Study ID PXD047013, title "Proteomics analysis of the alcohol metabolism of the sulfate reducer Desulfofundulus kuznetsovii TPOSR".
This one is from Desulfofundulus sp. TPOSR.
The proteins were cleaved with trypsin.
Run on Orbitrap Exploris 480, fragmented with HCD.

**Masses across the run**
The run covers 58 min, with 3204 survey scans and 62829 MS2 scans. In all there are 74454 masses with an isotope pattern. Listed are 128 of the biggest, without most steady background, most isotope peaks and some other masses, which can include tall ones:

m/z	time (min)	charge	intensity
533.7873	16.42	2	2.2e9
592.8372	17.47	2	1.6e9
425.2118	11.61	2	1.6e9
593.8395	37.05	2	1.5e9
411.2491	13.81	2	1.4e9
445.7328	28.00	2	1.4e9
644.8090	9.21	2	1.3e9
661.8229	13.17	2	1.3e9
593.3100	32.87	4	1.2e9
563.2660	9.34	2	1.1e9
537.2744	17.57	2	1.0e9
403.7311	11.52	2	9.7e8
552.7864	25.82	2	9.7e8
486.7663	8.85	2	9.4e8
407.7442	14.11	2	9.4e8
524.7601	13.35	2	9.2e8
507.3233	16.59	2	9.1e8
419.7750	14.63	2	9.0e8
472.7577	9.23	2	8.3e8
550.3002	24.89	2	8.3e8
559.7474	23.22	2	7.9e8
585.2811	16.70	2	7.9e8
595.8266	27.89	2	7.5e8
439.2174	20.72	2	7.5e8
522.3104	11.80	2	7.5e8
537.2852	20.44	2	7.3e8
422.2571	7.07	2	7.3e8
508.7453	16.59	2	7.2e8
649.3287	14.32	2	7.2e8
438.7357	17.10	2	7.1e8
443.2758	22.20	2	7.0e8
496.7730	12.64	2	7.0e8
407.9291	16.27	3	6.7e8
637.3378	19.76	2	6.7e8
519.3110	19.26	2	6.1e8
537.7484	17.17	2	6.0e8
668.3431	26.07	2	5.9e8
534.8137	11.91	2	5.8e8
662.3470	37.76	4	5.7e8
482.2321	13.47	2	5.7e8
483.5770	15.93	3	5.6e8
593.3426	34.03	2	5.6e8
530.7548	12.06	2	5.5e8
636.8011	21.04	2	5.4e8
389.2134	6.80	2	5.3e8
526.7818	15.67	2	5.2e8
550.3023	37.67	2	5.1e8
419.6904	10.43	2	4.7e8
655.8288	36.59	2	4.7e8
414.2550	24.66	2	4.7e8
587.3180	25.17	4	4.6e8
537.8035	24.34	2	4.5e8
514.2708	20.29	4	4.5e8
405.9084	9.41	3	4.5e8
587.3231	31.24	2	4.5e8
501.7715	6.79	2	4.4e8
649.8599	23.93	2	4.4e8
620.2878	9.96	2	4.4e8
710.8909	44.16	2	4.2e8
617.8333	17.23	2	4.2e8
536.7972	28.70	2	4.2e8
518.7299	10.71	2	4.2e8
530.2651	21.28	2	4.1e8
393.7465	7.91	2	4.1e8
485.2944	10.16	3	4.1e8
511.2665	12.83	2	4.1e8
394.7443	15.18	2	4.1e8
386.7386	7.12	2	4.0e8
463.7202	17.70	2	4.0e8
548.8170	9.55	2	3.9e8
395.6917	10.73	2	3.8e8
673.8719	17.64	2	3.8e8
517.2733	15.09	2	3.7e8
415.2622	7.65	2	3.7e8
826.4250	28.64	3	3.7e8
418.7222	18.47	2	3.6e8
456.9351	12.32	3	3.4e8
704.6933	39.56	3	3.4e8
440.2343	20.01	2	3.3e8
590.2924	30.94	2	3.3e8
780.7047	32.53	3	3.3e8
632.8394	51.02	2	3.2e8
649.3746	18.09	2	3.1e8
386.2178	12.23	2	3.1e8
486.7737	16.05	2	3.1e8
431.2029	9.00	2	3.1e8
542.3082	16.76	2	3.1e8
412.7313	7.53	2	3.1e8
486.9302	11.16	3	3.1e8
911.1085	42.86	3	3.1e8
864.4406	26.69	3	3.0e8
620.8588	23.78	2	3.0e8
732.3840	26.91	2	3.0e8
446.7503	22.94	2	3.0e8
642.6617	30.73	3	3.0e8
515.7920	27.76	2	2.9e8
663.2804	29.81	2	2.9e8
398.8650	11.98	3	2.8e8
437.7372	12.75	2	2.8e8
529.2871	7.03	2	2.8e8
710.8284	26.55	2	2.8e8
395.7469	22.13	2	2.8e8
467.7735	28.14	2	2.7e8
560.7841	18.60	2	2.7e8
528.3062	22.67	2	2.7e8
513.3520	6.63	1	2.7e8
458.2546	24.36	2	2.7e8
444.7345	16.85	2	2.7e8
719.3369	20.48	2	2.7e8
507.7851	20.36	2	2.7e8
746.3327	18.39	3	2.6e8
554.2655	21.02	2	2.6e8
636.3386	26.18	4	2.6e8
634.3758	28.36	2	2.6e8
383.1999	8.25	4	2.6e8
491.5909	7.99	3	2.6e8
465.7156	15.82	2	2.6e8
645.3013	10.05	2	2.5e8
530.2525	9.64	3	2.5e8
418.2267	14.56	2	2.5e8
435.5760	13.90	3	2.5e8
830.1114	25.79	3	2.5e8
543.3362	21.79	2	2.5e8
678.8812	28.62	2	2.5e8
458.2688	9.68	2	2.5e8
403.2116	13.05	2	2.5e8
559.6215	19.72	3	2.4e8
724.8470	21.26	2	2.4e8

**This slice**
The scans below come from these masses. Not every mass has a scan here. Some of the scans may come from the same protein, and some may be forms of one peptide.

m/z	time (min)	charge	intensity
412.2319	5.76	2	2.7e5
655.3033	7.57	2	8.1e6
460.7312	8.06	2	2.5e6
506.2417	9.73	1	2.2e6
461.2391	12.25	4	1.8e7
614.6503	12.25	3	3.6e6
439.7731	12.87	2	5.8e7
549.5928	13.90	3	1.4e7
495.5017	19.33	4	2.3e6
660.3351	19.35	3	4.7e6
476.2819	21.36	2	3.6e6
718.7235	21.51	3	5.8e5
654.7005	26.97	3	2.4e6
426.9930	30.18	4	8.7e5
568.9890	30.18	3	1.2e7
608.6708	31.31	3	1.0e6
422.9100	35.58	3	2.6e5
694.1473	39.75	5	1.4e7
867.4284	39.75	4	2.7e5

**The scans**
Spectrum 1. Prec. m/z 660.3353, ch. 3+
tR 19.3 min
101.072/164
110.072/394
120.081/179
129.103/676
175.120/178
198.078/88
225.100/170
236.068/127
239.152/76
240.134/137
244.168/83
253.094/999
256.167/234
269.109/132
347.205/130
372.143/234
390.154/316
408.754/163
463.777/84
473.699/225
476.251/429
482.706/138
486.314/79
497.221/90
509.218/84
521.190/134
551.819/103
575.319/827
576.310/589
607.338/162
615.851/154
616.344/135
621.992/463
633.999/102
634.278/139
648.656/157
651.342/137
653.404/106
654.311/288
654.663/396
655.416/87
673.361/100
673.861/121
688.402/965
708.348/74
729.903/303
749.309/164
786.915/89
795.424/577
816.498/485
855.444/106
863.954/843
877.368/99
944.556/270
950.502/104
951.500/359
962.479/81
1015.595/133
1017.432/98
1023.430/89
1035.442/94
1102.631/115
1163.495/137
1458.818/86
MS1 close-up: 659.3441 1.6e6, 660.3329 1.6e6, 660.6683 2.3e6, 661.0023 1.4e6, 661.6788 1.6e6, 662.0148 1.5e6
Matched peaks: 253.094 = b2 | 688.402 = y6 | 863.954 = y15 2+ | 575.319 = y5 | 795.424 = y14 2+ | 816.498 = y7 | 621.992 = y16 3+ | 476.251 = y4 | 654.663 = precursor-NH3 3+ | 110.072 = imm(H) | 390.154 = b3 | 729.903 = y13 2+ | 944.556 = y8 | 372.143 = b3-H2O | 473.699 = b8-H2O 2+ | 175.120 = y1 | 225.100 = a2 | 749.309 = b6 | 101.072 = imm(Q) | 408.754 = y7 2+ | 607.338 = y11-NH3 2+ | 615.851 = y11 2+ | 634.278 = b5 | 482.706 = b8 2+ | 1163.495 = b10 | 521.190 = b4 | 1015.595 = y9 | 269.109 = int(HM) | 347.205 = y3 | 673.861 = y12 2+ 13C | 1102.631 = y10 | 855.444 = y15-NH3 2+ | 551.819 = y10 2+ | 673.361 = y12 2+ | 877.368 = b7 | 1017.432 = b9-H2O | 1035.442 = b9 | 497.221 = int(HMLD) | 786.915 = y14-NH3 2+ | 463.777 = y8-H2O 2+ | 509.218 = b9-H2O 2+
Sequence: DHHMLDQSAQKIVETAR
Probability correct: 0.99
Protein: Small ribosomal subunit protein uS10 (rpsJ, A0A1M6G7F8, Desulfofundulus thermosubterraneus)

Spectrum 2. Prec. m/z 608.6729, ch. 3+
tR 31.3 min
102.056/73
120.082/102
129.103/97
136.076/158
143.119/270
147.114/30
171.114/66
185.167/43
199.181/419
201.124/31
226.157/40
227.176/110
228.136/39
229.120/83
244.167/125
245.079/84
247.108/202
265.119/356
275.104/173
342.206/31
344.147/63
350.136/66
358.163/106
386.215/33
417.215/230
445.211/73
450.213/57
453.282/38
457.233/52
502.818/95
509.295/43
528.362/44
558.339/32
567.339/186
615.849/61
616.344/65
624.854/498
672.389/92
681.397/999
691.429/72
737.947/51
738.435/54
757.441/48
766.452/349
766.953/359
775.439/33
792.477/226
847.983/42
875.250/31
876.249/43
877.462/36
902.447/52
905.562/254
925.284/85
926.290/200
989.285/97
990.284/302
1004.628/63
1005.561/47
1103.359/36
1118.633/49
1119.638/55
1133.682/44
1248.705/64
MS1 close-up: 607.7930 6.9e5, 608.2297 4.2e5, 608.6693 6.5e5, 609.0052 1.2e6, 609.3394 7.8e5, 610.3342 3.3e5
Matched peaks: 681.397 = y11 2+ | 624.854 = y10 2+ | 199.181 = int(II-CO) | 766.953 = y13 2+ 13C | 265.119 = a2 | 766.452 = y13 2+ | 143.119 = int(GI-CO) | 905.562 = y7 | 792.477 = y6 | 567.339 = y9 2+ | 275.104 = b2-H2O | 136.076 = imm(Y) | 244.167 = y2 | 227.176 = int(II) | 358.163 = int(IDE) | 129.103 = y1-H2O | 502.818 = y8 2+ | 672.389 = y11-H2O 2+ | 245.079 = int(DE) | 229.120 = int(ID) | 102.056 = a1 | 445.211 = b4-H2O | 691.429 = y5 | 350.136 = b3 | 171.114 = int(GI) | 616.344 = y10-NH3 2+ | 1248.705 = y10 | 344.147 = int(DEV) | 1004.628 = y8 | 615.849 = y10-H2O 2+ | 457.233 = int(IDEV) | 737.947 = y12 2+ | 757.441 = y13-H2O 2+ | 1133.682 = y9 | 528.362 = y4 | 847.983 = y14 2+ | 226.157 = y2-H2O | 453.282 = y7 2+ | 775.439 = y6-NH3 | 558.339 = y9-H2O 2+ | 201.124 = int(ID-CO) | 342.206 = int(IID) | 147.114 = y1
Sequence: EYGIIDEVLTYRKPK
Probability correct: 0.99
Protein: ATP-dependent Clp protease proteolytic subunit (clpP, A0A1M6IYQ1, Desulfofundulus thermosubterraneus)

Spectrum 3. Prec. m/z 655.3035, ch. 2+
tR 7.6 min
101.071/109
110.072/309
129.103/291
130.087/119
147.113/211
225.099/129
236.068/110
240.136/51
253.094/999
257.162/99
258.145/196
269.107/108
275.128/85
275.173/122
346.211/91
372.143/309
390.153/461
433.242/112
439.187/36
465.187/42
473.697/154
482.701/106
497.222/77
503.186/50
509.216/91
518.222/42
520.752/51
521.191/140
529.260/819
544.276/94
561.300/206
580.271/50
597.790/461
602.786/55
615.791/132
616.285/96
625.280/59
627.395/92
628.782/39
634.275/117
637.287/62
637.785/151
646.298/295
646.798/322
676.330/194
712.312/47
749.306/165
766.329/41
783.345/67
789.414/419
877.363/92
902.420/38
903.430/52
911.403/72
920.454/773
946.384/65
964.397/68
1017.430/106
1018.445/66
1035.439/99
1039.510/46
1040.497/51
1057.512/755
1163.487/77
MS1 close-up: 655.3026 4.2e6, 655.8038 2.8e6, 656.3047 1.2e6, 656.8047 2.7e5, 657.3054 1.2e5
Relative to scan 1, this peptide measures about 669.39 Da lighter. Recurring here: scan 1's b3, b4, b5, b6, b7, b8 2+, b9 and b10. Moved by the same mass, divided by the ion's charge: that scan's y9 to 346.211 (y3 here), y10 to 433.242 (y4 here), y15 2+ to 529.260 (y9 2+ here).
Matched peaks: 253.094 = b2 | 529.260 = y9 2+ | 920.454 = y8 | 1057.512 = y9 | 390.153 = b3 | 597.790 = y10 2+ | 789.414 = y7 | 646.798 = precursor-H2O 2+ 13C | 372.143 = b3-H2O | 110.072 = imm(H) | 646.298 = precursor-H2O 2+ | 129.103 = y1-H2O | 147.113 = y1 | 561.300 = y5 | 258.145 = y2-NH3 | 676.330 = y6 | 749.306 = b6 | 473.697 = b8-H2O 2+ | 521.191 = b4 | 225.099 = a2 | 275.173 = y2 | 130.087 = y1-NH3 | 634.275 = b5 | 433.242 = y4 | 101.071 = imm(Q) | 269.107 = int(HM) | 482.701 = b8 2+ | 1017.430 = b9-H2O | 257.162 = y2-H2O | 1035.439 = b9 | 544.276 = y5-NH3 | 877.363 = b7 | 346.211 = y3 | 509.216 = b9-H2O 2+ | 275.128 = int(HH) | 1163.487 = b10 | 497.222 = int(HMLD) | 964.397 = b8 | 946.384 = b8-H2O | 903.430 = y8-NH3 | 520.752 = y9-NH3 2+ | 503.186 = b4-H2O | 1039.510 = y9-H2O | 518.222 = b9 2+ | 439.187 = b7 2+
Sequence: DHHMLDQSAQK
Probability correct: 0.99
Protein: Small ribosomal subunit protein uS10 (rpsJ, A0A1M6G7F8, Desulfofundulus thermosubterraneus)

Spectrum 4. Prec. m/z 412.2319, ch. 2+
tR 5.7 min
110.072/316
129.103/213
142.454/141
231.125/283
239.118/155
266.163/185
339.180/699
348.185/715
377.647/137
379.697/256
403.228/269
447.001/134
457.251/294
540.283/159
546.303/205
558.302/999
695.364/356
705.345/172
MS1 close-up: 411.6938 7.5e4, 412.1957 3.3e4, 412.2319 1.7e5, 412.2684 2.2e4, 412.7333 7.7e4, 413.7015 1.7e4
Matched peaks: 558.302 = y5 | 348.185 = y6 2+ | 339.180 = y6-H2O 2+ | 695.364 = y6 | 110.072 = imm(H) | 457.251 = y4 | 403.228 = precursor-H2O 2+ | 266.163 = b2
Sequence: KHTGQPR
Probability correct: 0.95
Protein: ATP-dependent Clp protease proteolytic subunit (clpP, A0A1M6IYQ1, Desulfofundulus thermosubterraneus)

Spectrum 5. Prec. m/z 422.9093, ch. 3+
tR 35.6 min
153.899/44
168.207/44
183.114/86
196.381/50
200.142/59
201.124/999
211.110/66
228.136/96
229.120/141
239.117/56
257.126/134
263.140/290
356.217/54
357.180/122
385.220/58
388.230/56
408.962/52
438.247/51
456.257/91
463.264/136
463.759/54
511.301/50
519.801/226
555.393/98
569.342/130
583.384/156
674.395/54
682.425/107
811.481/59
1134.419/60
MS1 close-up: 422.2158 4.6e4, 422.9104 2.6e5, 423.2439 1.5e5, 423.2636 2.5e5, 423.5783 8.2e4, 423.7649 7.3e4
Matched peaks: 201.124 = a2 | 519.801 = y9 2+ | 229.120 = b2 | 463.264 = y8 2+ | 257.126 = y2 | 569.342 = y5 | 357.180 = int(LNE) | 682.425 = y6 | 228.136 = int(LN) | 456.257 = y4 | 211.110 = b2-H2O | 200.142 = int(AK) | 385.220 = y3 | 239.117 = y2-H2O | 356.217 = int(ELL) | 438.247 = y4-H2O
Sequence: DILNELLAKHT
Probability correct: 0.99
Protein: ATP-dependent Clp protease proteolytic subunit (clpP, A0A1M6IYQ1, Desulfofundulus thermosubterraneus)

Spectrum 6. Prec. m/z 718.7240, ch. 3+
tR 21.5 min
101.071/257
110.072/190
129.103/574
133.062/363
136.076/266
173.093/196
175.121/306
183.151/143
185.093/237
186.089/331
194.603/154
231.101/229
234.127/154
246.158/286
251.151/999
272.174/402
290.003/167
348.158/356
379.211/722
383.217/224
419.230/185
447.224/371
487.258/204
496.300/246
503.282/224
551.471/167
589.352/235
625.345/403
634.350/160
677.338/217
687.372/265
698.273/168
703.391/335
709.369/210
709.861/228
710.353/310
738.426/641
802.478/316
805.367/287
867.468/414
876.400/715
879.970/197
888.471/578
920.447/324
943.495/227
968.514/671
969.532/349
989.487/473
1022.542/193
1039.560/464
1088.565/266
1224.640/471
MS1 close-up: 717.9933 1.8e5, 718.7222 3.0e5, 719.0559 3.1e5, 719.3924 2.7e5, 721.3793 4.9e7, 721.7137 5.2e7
Matched peaks: 251.151 = b2 | 379.211 = b3 | 968.514 = y8 | 738.426 = y6 | 888.471 = y17 2+ | 1224.640 = y11 | 1039.560 = y9 | 867.468 = y7 | 625.345 = y5 | 969.532 = b10-H2O | 703.391 = b7 | 186.089 = int(QG) | 175.121 = y1 | 246.158 = y2 | 101.071 = imm(Q) | 496.300 = y4 | 589.352 = b5 | 231.101 = int(TE) | 943.495 = y18-H2O 2+ | 383.217 = y3 | 879.970 = y17-NH3 2+ | 173.093 = int(AT) | 1022.542 = y9-NH3 | 110.072 = imm(H)
Sequence: LHQPLGGVQGQATEIEIHAR
Probability correct: 0.99
Protein: ATP-dependent Clp protease proteolytic subunit (clpP, A0A1M6IYQ1, Desulfofundulus thermosubterraneus)

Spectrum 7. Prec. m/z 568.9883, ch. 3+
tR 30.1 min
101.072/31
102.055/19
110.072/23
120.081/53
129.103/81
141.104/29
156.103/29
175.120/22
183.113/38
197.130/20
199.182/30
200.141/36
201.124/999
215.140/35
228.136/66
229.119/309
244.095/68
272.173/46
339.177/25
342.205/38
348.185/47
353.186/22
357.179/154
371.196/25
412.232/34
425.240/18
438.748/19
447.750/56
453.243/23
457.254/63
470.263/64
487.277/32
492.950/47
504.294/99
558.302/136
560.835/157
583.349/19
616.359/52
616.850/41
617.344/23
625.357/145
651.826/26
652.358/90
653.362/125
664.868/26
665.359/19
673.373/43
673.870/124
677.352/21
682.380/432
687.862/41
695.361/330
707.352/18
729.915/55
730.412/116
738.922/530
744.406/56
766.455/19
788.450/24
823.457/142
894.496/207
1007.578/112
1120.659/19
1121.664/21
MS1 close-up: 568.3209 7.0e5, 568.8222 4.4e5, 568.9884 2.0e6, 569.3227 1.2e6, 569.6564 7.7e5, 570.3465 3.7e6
Relative to scan 5, this peptide measures about 438.24 Da heavier. Shared peaks include scan 5's b2. Shifted by that mass: scan 5's y2 to 695.361 (y6 here), y3 to 823.457 (y7 here), y4 to 894.496 (y8 here), y5 to 1007.578 (y9 here), y6 to 1120.659 (y10 here).
Matched peaks: 201.124 = a2 | 738.922 = y13 2+ | 682.380 = y12 2+ | 695.361 = y6 | 229.119 = b2 | 894.496 = y8 | 560.835 = y10 2+ | 357.179 = int(LNE) | 625.357 = y11 2+ | 823.457 = y7 | 558.302 = y5 | 653.362 = b12 2+ | 673.870 = y12-NH3 2+ | 730.412 = y13-NH3 2+ | 1007.578 = y9 | 504.294 = y9 2+ | 244.095 = int(NE) | 228.136 = int(LN) | 470.263 = int(ILNE) | 457.254 = y4 | 447.750 = y8 2+ | 729.915 = y13-H2O 2+ | 492.950 = y13 3+ | 348.185 = y6 2+ | 272.173 = y2 | 673.373 = y12-H2O 2+ | 616.850 = y11-NH3 2+ | 342.205 = b3 | 200.141 = int(AK) | 412.232 = y7 2+ | 101.072 = imm(Q) | 339.177 = y6-H2O 2+ | 110.072 = imm(H) | 175.120 = y1 | 677.352 = y6-H2O | 1121.664 = y10 13C | 1120.659 = y10 | 102.055 = imm(E) | 438.748 = y8-H2O 2+
Sequence: DILNELLAKHTGQPR
Probability correct: 0.99
Protein: ATP-dependent Clp protease proteolytic subunit (clpP, A0A1M6IYQ1, Desulfofundulus thermosubterraneus)

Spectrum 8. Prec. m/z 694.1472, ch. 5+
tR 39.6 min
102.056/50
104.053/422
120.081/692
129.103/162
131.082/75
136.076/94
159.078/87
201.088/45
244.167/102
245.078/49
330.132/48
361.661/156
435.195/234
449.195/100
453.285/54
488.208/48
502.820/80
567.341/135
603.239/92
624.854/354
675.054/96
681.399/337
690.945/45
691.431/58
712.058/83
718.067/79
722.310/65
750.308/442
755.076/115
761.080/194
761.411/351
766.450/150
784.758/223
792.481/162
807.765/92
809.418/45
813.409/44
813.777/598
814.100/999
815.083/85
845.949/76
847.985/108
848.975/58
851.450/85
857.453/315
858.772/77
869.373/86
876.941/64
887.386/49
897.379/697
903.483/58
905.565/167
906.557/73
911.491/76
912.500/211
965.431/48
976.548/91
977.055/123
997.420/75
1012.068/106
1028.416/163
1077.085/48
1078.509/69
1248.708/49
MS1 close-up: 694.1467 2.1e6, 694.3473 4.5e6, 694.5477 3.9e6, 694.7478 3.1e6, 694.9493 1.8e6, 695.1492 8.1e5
Compared with scan 2, the neutral mass is about 1642.70 Da heavier. Recurring here: scan 2's y7 2+, y8 2+, y9 2+, y10, y10 2+, y11 2+, y13 2+ and y14 2+.
Matched peaks: 897.379 = b7 | 120.081 = imm(F) | 813.777 = y21 3+ | 750.308 = b6 | 104.053 = imm(M) | 624.854 = y10 2+ | 761.411 = y19 3+ 13C | 681.399 = y11 2+ | 857.453 = y22 3+ | 784.758 = y20 3+ | 912.500 = y15 2+ | 761.080 = y19 3+ | 905.565 = y7 | 1028.416 = b8 | 129.103 = y1-H2O | 792.481 = y6 | 766.450 = y13 2+ | 567.341 = y9 2+ | 977.055 = y16 2+ 13C | 847.985 = y14 2+ | 1012.068 = y17 2+ | 244.167 = y2 | 449.195 = b7 2+ | 675.054 = y17 3+ | 136.076 = imm(Y) | 603.239 = b5 | 976.548 = y16 2+ | 159.078 = int(SA) | 502.820 = y8 2+ | 718.067 = y18 3+ | 131.082 = int(SA-CO) | 722.310 = a6 | 903.483 = y15-H2O 2+ | 691.431 = y5 | 453.285 = y7 2+ | 102.056 = imm(E) | 1248.708 = y10 | 245.078 = int(DE) | 330.132 = int(AEE) | 488.208 = b4 | 201.088 = int(AE)
Sequence: DTDRDFFMSAEEAKEYGIIDEVLTYRKPK
Probability correct: 0.99
Protein: ATP-dependent Clp protease proteolytic subunit (clpP, A0A1M6IYQ1, Desulfofundulus thermosubterraneus)

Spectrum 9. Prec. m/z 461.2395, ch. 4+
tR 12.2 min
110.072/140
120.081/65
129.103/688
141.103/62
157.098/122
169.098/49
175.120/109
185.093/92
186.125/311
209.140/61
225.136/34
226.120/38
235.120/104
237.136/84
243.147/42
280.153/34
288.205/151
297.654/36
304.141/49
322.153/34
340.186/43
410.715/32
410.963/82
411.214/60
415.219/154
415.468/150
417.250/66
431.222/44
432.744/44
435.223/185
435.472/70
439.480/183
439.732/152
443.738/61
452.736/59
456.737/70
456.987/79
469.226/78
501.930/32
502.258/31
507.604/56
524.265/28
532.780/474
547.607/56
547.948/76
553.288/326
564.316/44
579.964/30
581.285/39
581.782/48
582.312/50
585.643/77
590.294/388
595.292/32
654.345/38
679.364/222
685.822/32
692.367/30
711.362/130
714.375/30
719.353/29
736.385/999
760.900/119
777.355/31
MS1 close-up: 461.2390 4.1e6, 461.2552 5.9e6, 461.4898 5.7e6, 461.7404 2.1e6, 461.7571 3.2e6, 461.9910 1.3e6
Matched peaks: 532.780 = y8 2+ | 590.294 = y9 2+ | 553.288 = y13 3+ | 439.480 = y14 4+ | 415.219 = y13 4+ | 439.732 = y14 4+ 13C | 288.205 = y2 | 415.468 = y13 4+ 13C | 110.072 = imm(H) | 711.362 = y11 2+ | 157.098 = a2 | 760.900 = y12 2+ | 175.120 = y1 | 185.093 = b2 | 456.987 = precursor-NH3 4+ | 585.643 = y14 3+ | 456.737 = precursor-H2O 4+ | 417.250 = y3 | 120.081 = imm(F) | 411.214 = y6 2+ | 507.604 = y12 3+ | 304.141 = b3-H2O | 581.782 = y9-NH3 2+ | 564.316 = y4 | 581.285 = y9-H2O 2+ | 654.345 = y10 2+ | 322.153 = b3 | 502.258 = b9-H2O 2+ | 524.265 = y8-NH3 2+
Sequence: SPHVNKDSREQFEIR
Probability correct: 0.99
Protein: Small ribosomal subunit protein uS10 (rpsJ, A0A1M6G7F8, Desulfofundulus thermosubterraneus)

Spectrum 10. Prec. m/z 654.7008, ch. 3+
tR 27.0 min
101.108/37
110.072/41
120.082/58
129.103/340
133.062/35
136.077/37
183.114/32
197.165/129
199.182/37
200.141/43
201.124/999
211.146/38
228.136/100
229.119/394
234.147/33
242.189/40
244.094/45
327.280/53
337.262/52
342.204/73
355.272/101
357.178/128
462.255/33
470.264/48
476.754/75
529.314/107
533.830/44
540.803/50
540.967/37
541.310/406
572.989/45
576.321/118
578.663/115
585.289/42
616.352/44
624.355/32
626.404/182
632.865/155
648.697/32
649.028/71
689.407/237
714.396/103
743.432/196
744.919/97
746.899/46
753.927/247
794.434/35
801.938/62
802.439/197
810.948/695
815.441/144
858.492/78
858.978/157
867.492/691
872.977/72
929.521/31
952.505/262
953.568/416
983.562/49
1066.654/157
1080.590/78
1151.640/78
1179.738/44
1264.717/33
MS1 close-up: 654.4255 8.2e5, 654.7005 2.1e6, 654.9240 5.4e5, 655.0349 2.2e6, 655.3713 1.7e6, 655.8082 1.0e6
Relative to scan 7, this peptide measures about 257.14 Da heavier. The peaks in common include scan 7's b2 and b3. Moved by the same mass, divided by the ion's charge: that scan's y2 to 529.314 (y4 here), y4 to 714.396 (y6 here), y5 to 815.441 (y7 here), y6 to 952.505 (y8 here), y6 2+ to 476.754 (y8 2+ here).
Matched peaks: 201.124 = a2 | 810.948 = y14 2+ | 867.492 = y15 2+ | 229.119 = b2 | 129.103 = y1-H2O | 952.505 = y8 | 753.927 = y13 2+ | 689.407 = y12 2+ | 802.439 = y14-NH3 2+ | 858.978 = y15-NH3 2+ | 632.865 = y11 2+ | 815.441 = y7 | 357.178 = int(LNE) | 576.321 = y10 2+ | 578.663 = y15 3+ | 529.314 = y4 | 714.396 = y6 | 228.136 = int(LN) | 744.919 = y13-H2O 2+ | 858.492 = y15-H2O 2+ | 1080.590 = y9 | 1151.640 = y10 | 476.754 = y8 2+ | 342.204 = b3 | 649.028 = precursor-NH3 3+ | 801.938 = y14-H2O 2+ | 540.803 = y9 2+ | 470.264 = int(ILNE) | 244.094 = int(NE) | 200.141 = int(AK) | 585.289 = b5 | 110.072 = imm(H) | 101.108 = imm(K) | 540.967 = y14 3+ | 794.434 = b7-NH3 | 1264.717 = y11 | 624.355 = y11-NH3 2+ | 648.697 = precursor-H2O 3+
Sequence: DILNELLAKHTGQPREK
Probability correct: 0.99
Protein: ATP-dependent Clp protease proteolytic subunit (clpP, A0A1M6IYQ1, Desulfofundulus thermosubterraneus)
Further peaks fit a co-eluting peptide: KILPIPAIEVSK (2+), giving 234.147 = y2 | 242.189 = b2 | 355.272 = b3 | 462.255 = y4 | 743.432 = y7 | 953.568 = y9 | 1066.654 = y10 | 1179.738 = y11

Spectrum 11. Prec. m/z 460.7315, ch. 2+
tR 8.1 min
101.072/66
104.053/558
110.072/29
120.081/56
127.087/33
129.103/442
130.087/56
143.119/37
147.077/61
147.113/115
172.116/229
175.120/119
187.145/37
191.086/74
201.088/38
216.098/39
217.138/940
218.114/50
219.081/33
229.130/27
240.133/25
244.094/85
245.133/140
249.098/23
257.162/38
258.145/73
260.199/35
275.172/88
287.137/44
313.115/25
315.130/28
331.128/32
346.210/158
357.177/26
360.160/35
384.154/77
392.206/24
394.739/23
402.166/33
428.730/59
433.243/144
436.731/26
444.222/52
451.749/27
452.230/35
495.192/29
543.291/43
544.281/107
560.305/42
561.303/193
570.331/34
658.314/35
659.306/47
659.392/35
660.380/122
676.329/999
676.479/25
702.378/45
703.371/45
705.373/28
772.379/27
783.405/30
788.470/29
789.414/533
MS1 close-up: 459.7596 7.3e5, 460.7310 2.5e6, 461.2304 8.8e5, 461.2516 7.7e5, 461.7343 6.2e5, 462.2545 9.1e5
Against scan 3, the neutral mass is about 389.14 Da lighter. Shared peaks include scan 3's y1, y2, y3, y4, y5, y6 and y7. Moved by the same mass: that scan's b5 to 245.133 (b2 here), b6 to 360.160 (b3 here).
Matched peaks: 676.329 = y6 | 217.138 = a2 | 104.053 = imm(M) | 789.414 = y7 | 129.103 = y1-H2O | 561.303 = y5 | 346.210 = y3 | 433.243 = y4 | 245.133 = b2 | 147.113 = y1 | 544.281 = y5-NH3 | 275.172 = y2 | 244.094 = int(DQ) | 258.145 = y2-NH3 | 101.072 = imm(Q) | 130.087 = y1-NH3 | 659.306 = y6-NH3 | 287.137 = int(QSA) | 543.291 = y5-H2O | 216.098 = int(QS) | 257.162 = y2-H2O | 658.314 = y6-H2O | 360.160 = b3 | 402.166 = int(DQSA) | 331.128 = int(DQS) | 357.177 = int(LDQ) | 313.115 = int(DQS-H2O)
Sequence: MLDQSAQK
Probability correct: 0.99
Protein: Small ribosomal subunit protein uS10 (rpsJ, A0A1M6G7F8, Desulfofundulus thermosubterraneus)

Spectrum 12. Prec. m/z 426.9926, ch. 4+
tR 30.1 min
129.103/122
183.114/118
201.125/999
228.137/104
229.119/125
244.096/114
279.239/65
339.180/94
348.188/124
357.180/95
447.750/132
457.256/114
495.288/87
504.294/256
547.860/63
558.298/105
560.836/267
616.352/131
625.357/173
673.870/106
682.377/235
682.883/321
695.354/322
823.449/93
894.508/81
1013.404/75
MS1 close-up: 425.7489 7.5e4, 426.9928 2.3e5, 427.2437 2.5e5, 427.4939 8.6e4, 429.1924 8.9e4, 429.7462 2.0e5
The same neutral mass as scan 7, at another charge and at about the same time. The peaks in common include that scan's y6 2+, y7, y8, y8 2+, y9 2+, y10 2+, y11 2+ and y12 2+.
Matched peaks: 201.125 = a2 | 695.354 = y6 | 682.883 = y12 2+ 13C | 560.836 = y10 2+ | 504.294 = y9 2+ | 682.377 = y12 2+ | 625.357 = y11 2+ | 447.750 = y8 2+ | 616.352 = y11-H2O 2+ | 229.119 = b2 | 348.188 = y6 2+ | 457.256 = y4 | 244.096 = int(NE) | 673.870 = y12-NH3 2+ | 558.298 = y5 | 228.137 = int(LN) | 357.180 = int(LNE) | 339.180 = y6-H2O 2+ | 823.449 = y7 | 495.288 = y9-H2O 2+ | 894.508 = y8
Sequence: DILNELLAKHTGQPR
Probability correct: 0.99
Protein: ATP-dependent Clp protease proteolytic subunit (clpP, A0A1M6IYQ1, Desulfofundulus thermosubterraneus)

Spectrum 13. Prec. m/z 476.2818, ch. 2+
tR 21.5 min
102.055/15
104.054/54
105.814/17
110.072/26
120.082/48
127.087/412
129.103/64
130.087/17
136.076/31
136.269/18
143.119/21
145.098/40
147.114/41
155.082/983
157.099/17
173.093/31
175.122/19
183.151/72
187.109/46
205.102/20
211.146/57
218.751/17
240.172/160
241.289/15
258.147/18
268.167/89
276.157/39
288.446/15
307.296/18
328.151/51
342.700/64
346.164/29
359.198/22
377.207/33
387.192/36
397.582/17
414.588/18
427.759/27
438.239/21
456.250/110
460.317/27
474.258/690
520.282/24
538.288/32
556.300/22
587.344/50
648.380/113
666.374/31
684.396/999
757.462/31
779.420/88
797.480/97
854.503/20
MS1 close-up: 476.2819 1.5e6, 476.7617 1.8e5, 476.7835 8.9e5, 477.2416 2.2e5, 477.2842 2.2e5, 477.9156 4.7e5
Matched peaks: 684.396 = y6 | 155.082 = b2 | 474.258 = y4 | 127.087 = a2 | 240.172 = a3 | 456.250 = y4-H2O | 797.480 = y7 | 268.167 = b3 | 183.151 = int(PI-CO) | 342.700 = y6 2+ | 129.103 = y1-H2O | 211.146 = int(PI) | 328.151 = int(PTE) | 587.344 = y5 | 147.114 = y1 | 276.157 = y2 | 377.207 = y3 | 538.288 = int(PLPTE) | 359.198 = y3-H2O | 258.147 = y2-H2O | 130.087 = y1-NH3 | 102.055 = imm(E)
Sequence: GPIPLPTEK
Probability correct: 0.99
Protein: Small ribosomal subunit protein uS10 (rpsJ, A0A1M6G7F8, Desulfofundulus thermosubterraneus)

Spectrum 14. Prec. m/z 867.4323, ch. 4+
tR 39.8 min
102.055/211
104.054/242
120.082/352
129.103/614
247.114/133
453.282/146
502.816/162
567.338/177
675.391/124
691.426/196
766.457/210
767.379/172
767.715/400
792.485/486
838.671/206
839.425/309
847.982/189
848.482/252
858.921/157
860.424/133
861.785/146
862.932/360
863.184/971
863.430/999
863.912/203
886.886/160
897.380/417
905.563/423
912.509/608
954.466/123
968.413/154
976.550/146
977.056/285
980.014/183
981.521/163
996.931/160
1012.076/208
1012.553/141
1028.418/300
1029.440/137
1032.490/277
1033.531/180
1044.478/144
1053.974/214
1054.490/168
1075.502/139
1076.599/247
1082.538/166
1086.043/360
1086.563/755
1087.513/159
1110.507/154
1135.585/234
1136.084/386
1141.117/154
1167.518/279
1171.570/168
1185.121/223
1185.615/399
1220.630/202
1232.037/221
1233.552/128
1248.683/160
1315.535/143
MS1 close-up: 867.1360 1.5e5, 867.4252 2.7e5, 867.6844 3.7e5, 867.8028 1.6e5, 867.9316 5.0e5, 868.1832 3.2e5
Same neutral mass as scan 8, at another charge and at about the same time. Shared peaks include that scan's y8 2+, y9 2+, y10, y13 2+, y14 2+, y15 2+, y16 2+ and y17 2+.
Matched peaks: 863.430 = precursor-NH3 4+ 13C | 863.184 = precursor-NH3 4+ | 129.103 = y1-H2O | 912.509 = y15 2+ | 792.485 = y6 | 905.563 = y7 | 897.380 = b7 | 862.932 = precursor-H2O 4+ | 120.082 = imm(F) | 1028.418 = b8 | 977.056 = y16 2+ 13C | 1167.518 = b20 2+ | 1032.490 = b26 3+ | 848.482 = y14 2+ 13C | 1076.599 = y18 2+ | 104.054 = imm(M) | 1232.037 = b21 2+ | 102.055 = imm(E) | 766.457 = y13 2+ | 1012.076 = y17 2+ | 838.671 = y28 4+ | 691.426 = y5 | 847.982 = y14 2+ | 567.338 = y9 2+ | 502.816 = y8 2+ | 996.931 = b17 2+ | 1248.683 = y10 | 886.886 = b15 2+ | 1141.117 = y19 2+ | 968.413 = b16 2+ | 453.282 = y7 2+ | 976.550 = y16 2+ | 1044.478 = b18-H2O 2+ | 1315.535 = b11
Sequence: DTDRDFFMSAEEAKEYGIIDEVLTYRKPK
Probability correct: 0.99
Protein: ATP-dependent Clp protease proteolytic subunit (clpP, A0A1M6IYQ1, Desulfofundulus thermosubterraneus)

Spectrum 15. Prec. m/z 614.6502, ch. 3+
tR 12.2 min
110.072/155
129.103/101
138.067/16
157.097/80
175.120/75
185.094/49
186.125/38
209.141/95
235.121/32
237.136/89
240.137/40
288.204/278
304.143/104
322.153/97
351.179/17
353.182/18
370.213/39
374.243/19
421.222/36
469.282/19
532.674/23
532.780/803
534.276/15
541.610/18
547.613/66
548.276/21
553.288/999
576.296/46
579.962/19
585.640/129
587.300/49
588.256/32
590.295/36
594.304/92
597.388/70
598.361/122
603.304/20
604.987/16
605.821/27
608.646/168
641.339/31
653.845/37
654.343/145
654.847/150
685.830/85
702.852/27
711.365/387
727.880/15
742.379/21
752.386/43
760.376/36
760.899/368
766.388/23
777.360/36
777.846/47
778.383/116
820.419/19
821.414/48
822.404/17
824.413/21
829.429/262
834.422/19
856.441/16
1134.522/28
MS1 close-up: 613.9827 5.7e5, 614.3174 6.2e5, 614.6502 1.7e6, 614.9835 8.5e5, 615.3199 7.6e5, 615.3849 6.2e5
Same neutral mass as scan 9, in a different charge state and at about the same time. The peaks in common include scan 9's y2, y8 2+, y9 2+, y10 2+, y11 2+, y12 2+, y13 3+ and y14 3+.
Matched peaks: 553.288 = y13 3+ | 532.780 = y8 2+ | 711.365 = y11 2+ | 760.899 = y12 2+ | 288.204 = y2 | 829.429 = y13 2+ | 608.646 = precursor-H2O 3+ | 110.072 = imm(H) | 654.847 = y10 2+ 13C | 654.343 = y10 2+ | 585.640 = y14 3+ | 778.383 = b7 | 304.143 = b3-H2O | 322.153 = b3 | 209.141 = int(HV-CO) | 237.136 = int(HV) | 157.097 = a2 | 175.120 = y1 | 185.094 = b2 | 821.414 = y6 | 752.386 = y12-NH3 2+ | 760.376 = b7-H2O | 590.295 = y9 2+ | 421.222 = b4 | 235.121 = int(PH) | 702.852 = y11-NH3 2+ | 834.422 = b14 2+ | 820.419 = y13-H2O 2+ | 351.179 = int(HVN)
Sequence: SPHVNKDSREQFEIR
Probability correct: 0.99
Protein: Small ribosomal subunit protein uS10 (rpsJ, A0A1M6G7F8, Desulfofundulus thermosubterraneus)

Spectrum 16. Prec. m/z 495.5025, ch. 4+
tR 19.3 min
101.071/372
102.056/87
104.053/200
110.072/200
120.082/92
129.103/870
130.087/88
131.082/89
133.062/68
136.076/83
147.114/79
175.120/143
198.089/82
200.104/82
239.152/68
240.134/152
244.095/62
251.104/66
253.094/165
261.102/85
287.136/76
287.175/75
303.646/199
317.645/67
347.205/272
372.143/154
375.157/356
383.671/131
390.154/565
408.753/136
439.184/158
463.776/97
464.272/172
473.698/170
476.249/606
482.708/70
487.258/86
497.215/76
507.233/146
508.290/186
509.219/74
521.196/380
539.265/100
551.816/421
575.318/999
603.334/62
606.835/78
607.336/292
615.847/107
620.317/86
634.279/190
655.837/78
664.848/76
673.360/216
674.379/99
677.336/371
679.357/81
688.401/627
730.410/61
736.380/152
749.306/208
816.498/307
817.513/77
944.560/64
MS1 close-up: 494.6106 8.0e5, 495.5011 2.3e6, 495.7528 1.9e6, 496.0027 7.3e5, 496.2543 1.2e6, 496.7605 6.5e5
The same neutral mass as scan 1, at another charge and at about the same time. Shared peaks include that scan's y5, y6, y7, y7 2+, y8, y10 2+, y11 2+ and y12 2+.
Matched peaks: 575.318 = y5 | 688.401 = y6 | 476.249 = y4 | 390.154 = b3 | 551.816 = y10 2+ | 521.196 = b4 | 101.071 = imm(Q) | 375.157 = b6 2+ | 816.498 = y7 | 607.336 = y11-NH3 2+ | 347.205 = y3 | 673.360 = y12 2+ | 749.306 = b6 | 104.053 = imm(M) | 110.072 = imm(H) | 634.279 = b5 | 464.272 = y8-NH3 2+ | 473.698 = b8-H2O 2+ | 253.094 = b2 | 439.184 = b7 2+ | 372.143 = b3-H2O | 175.120 = y1 | 408.753 = y7 2+ | 615.847 = y11 2+ | 463.776 = y8-H2O 2+ | 102.056 = imm(E) | 261.102 = b4 2+ | 200.104 = int(AQ) | 606.835 = y11-H2O 2+ | 664.848 = y12-NH3 2+ | 287.136 = int(QSA) | 509.219 = b9-H2O 2+ | 482.708 = b8 2+ | 317.645 = b5 2+ | 944.560 = y8 | 244.095 = int(DQ)
Sequence: DHHMLDQSAQKIVETAR
Probability correct: 0.99
Protein: Small ribosomal subunit protein uS10 (rpsJ, A0A1M6G7F8, Desulfofundulus thermosubterraneus)

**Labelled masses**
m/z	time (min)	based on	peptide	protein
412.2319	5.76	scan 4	KHTGQPR	clpP
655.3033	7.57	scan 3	DHHMLDQSAQK	rpsJ
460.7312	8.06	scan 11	MLDQSAQK	rpsJ
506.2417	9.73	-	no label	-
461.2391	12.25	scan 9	SPHVNKDSREQFEIR	rpsJ
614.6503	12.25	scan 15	SPHVNKDSREQFEIR	rpsJ
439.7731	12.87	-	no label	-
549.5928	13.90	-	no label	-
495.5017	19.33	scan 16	DHHMLDQSAQKIVETAR	rpsJ
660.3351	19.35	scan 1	DHHMLDQSAQKIVETAR	rpsJ
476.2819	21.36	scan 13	GPIPLPTEK	rpsJ
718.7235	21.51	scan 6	LHQPLGGVQGQATEIEIHAR	clpP
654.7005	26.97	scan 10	DILNELLAKHTGQPREK	clpP
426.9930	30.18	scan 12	DILNELLAKHTGQPR	clpP
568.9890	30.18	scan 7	DILNELLAKHTGQPR	clpP
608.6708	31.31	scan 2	EYGIIDEVLTYRKPK	clpP
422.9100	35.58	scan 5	DILNELLAKHT	clpP
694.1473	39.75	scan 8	DTDRDFFMSAEEAKEYGIIDEVLTYRKPK	clpP
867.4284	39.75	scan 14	DTDRDFFMSAEEAKEYGIIDEVLTYRKPK	clpP

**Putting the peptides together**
- Scans 1, 3, 9, 11, 13, 15 and 16: 5 peptides of Small ribosomal subunit protein uS10 (rpsJ, A0A1M6G7F8, Desulfofundulus thermosubterraneus). These scans cover residues 14-30, 38-46 and 54-68 of its 102 residues.
- Scans 2, 4, 5, 6, 7, 8, 10, 12 and 14: 7 peptides of ATP-dependent Clp protease proteolytic subunit (clpP, A0A1M6IYQ1, Desulfofundulus thermosubterraneus). These scans cover residues 123-142, 149-165 and 169-197 of its 197 residues.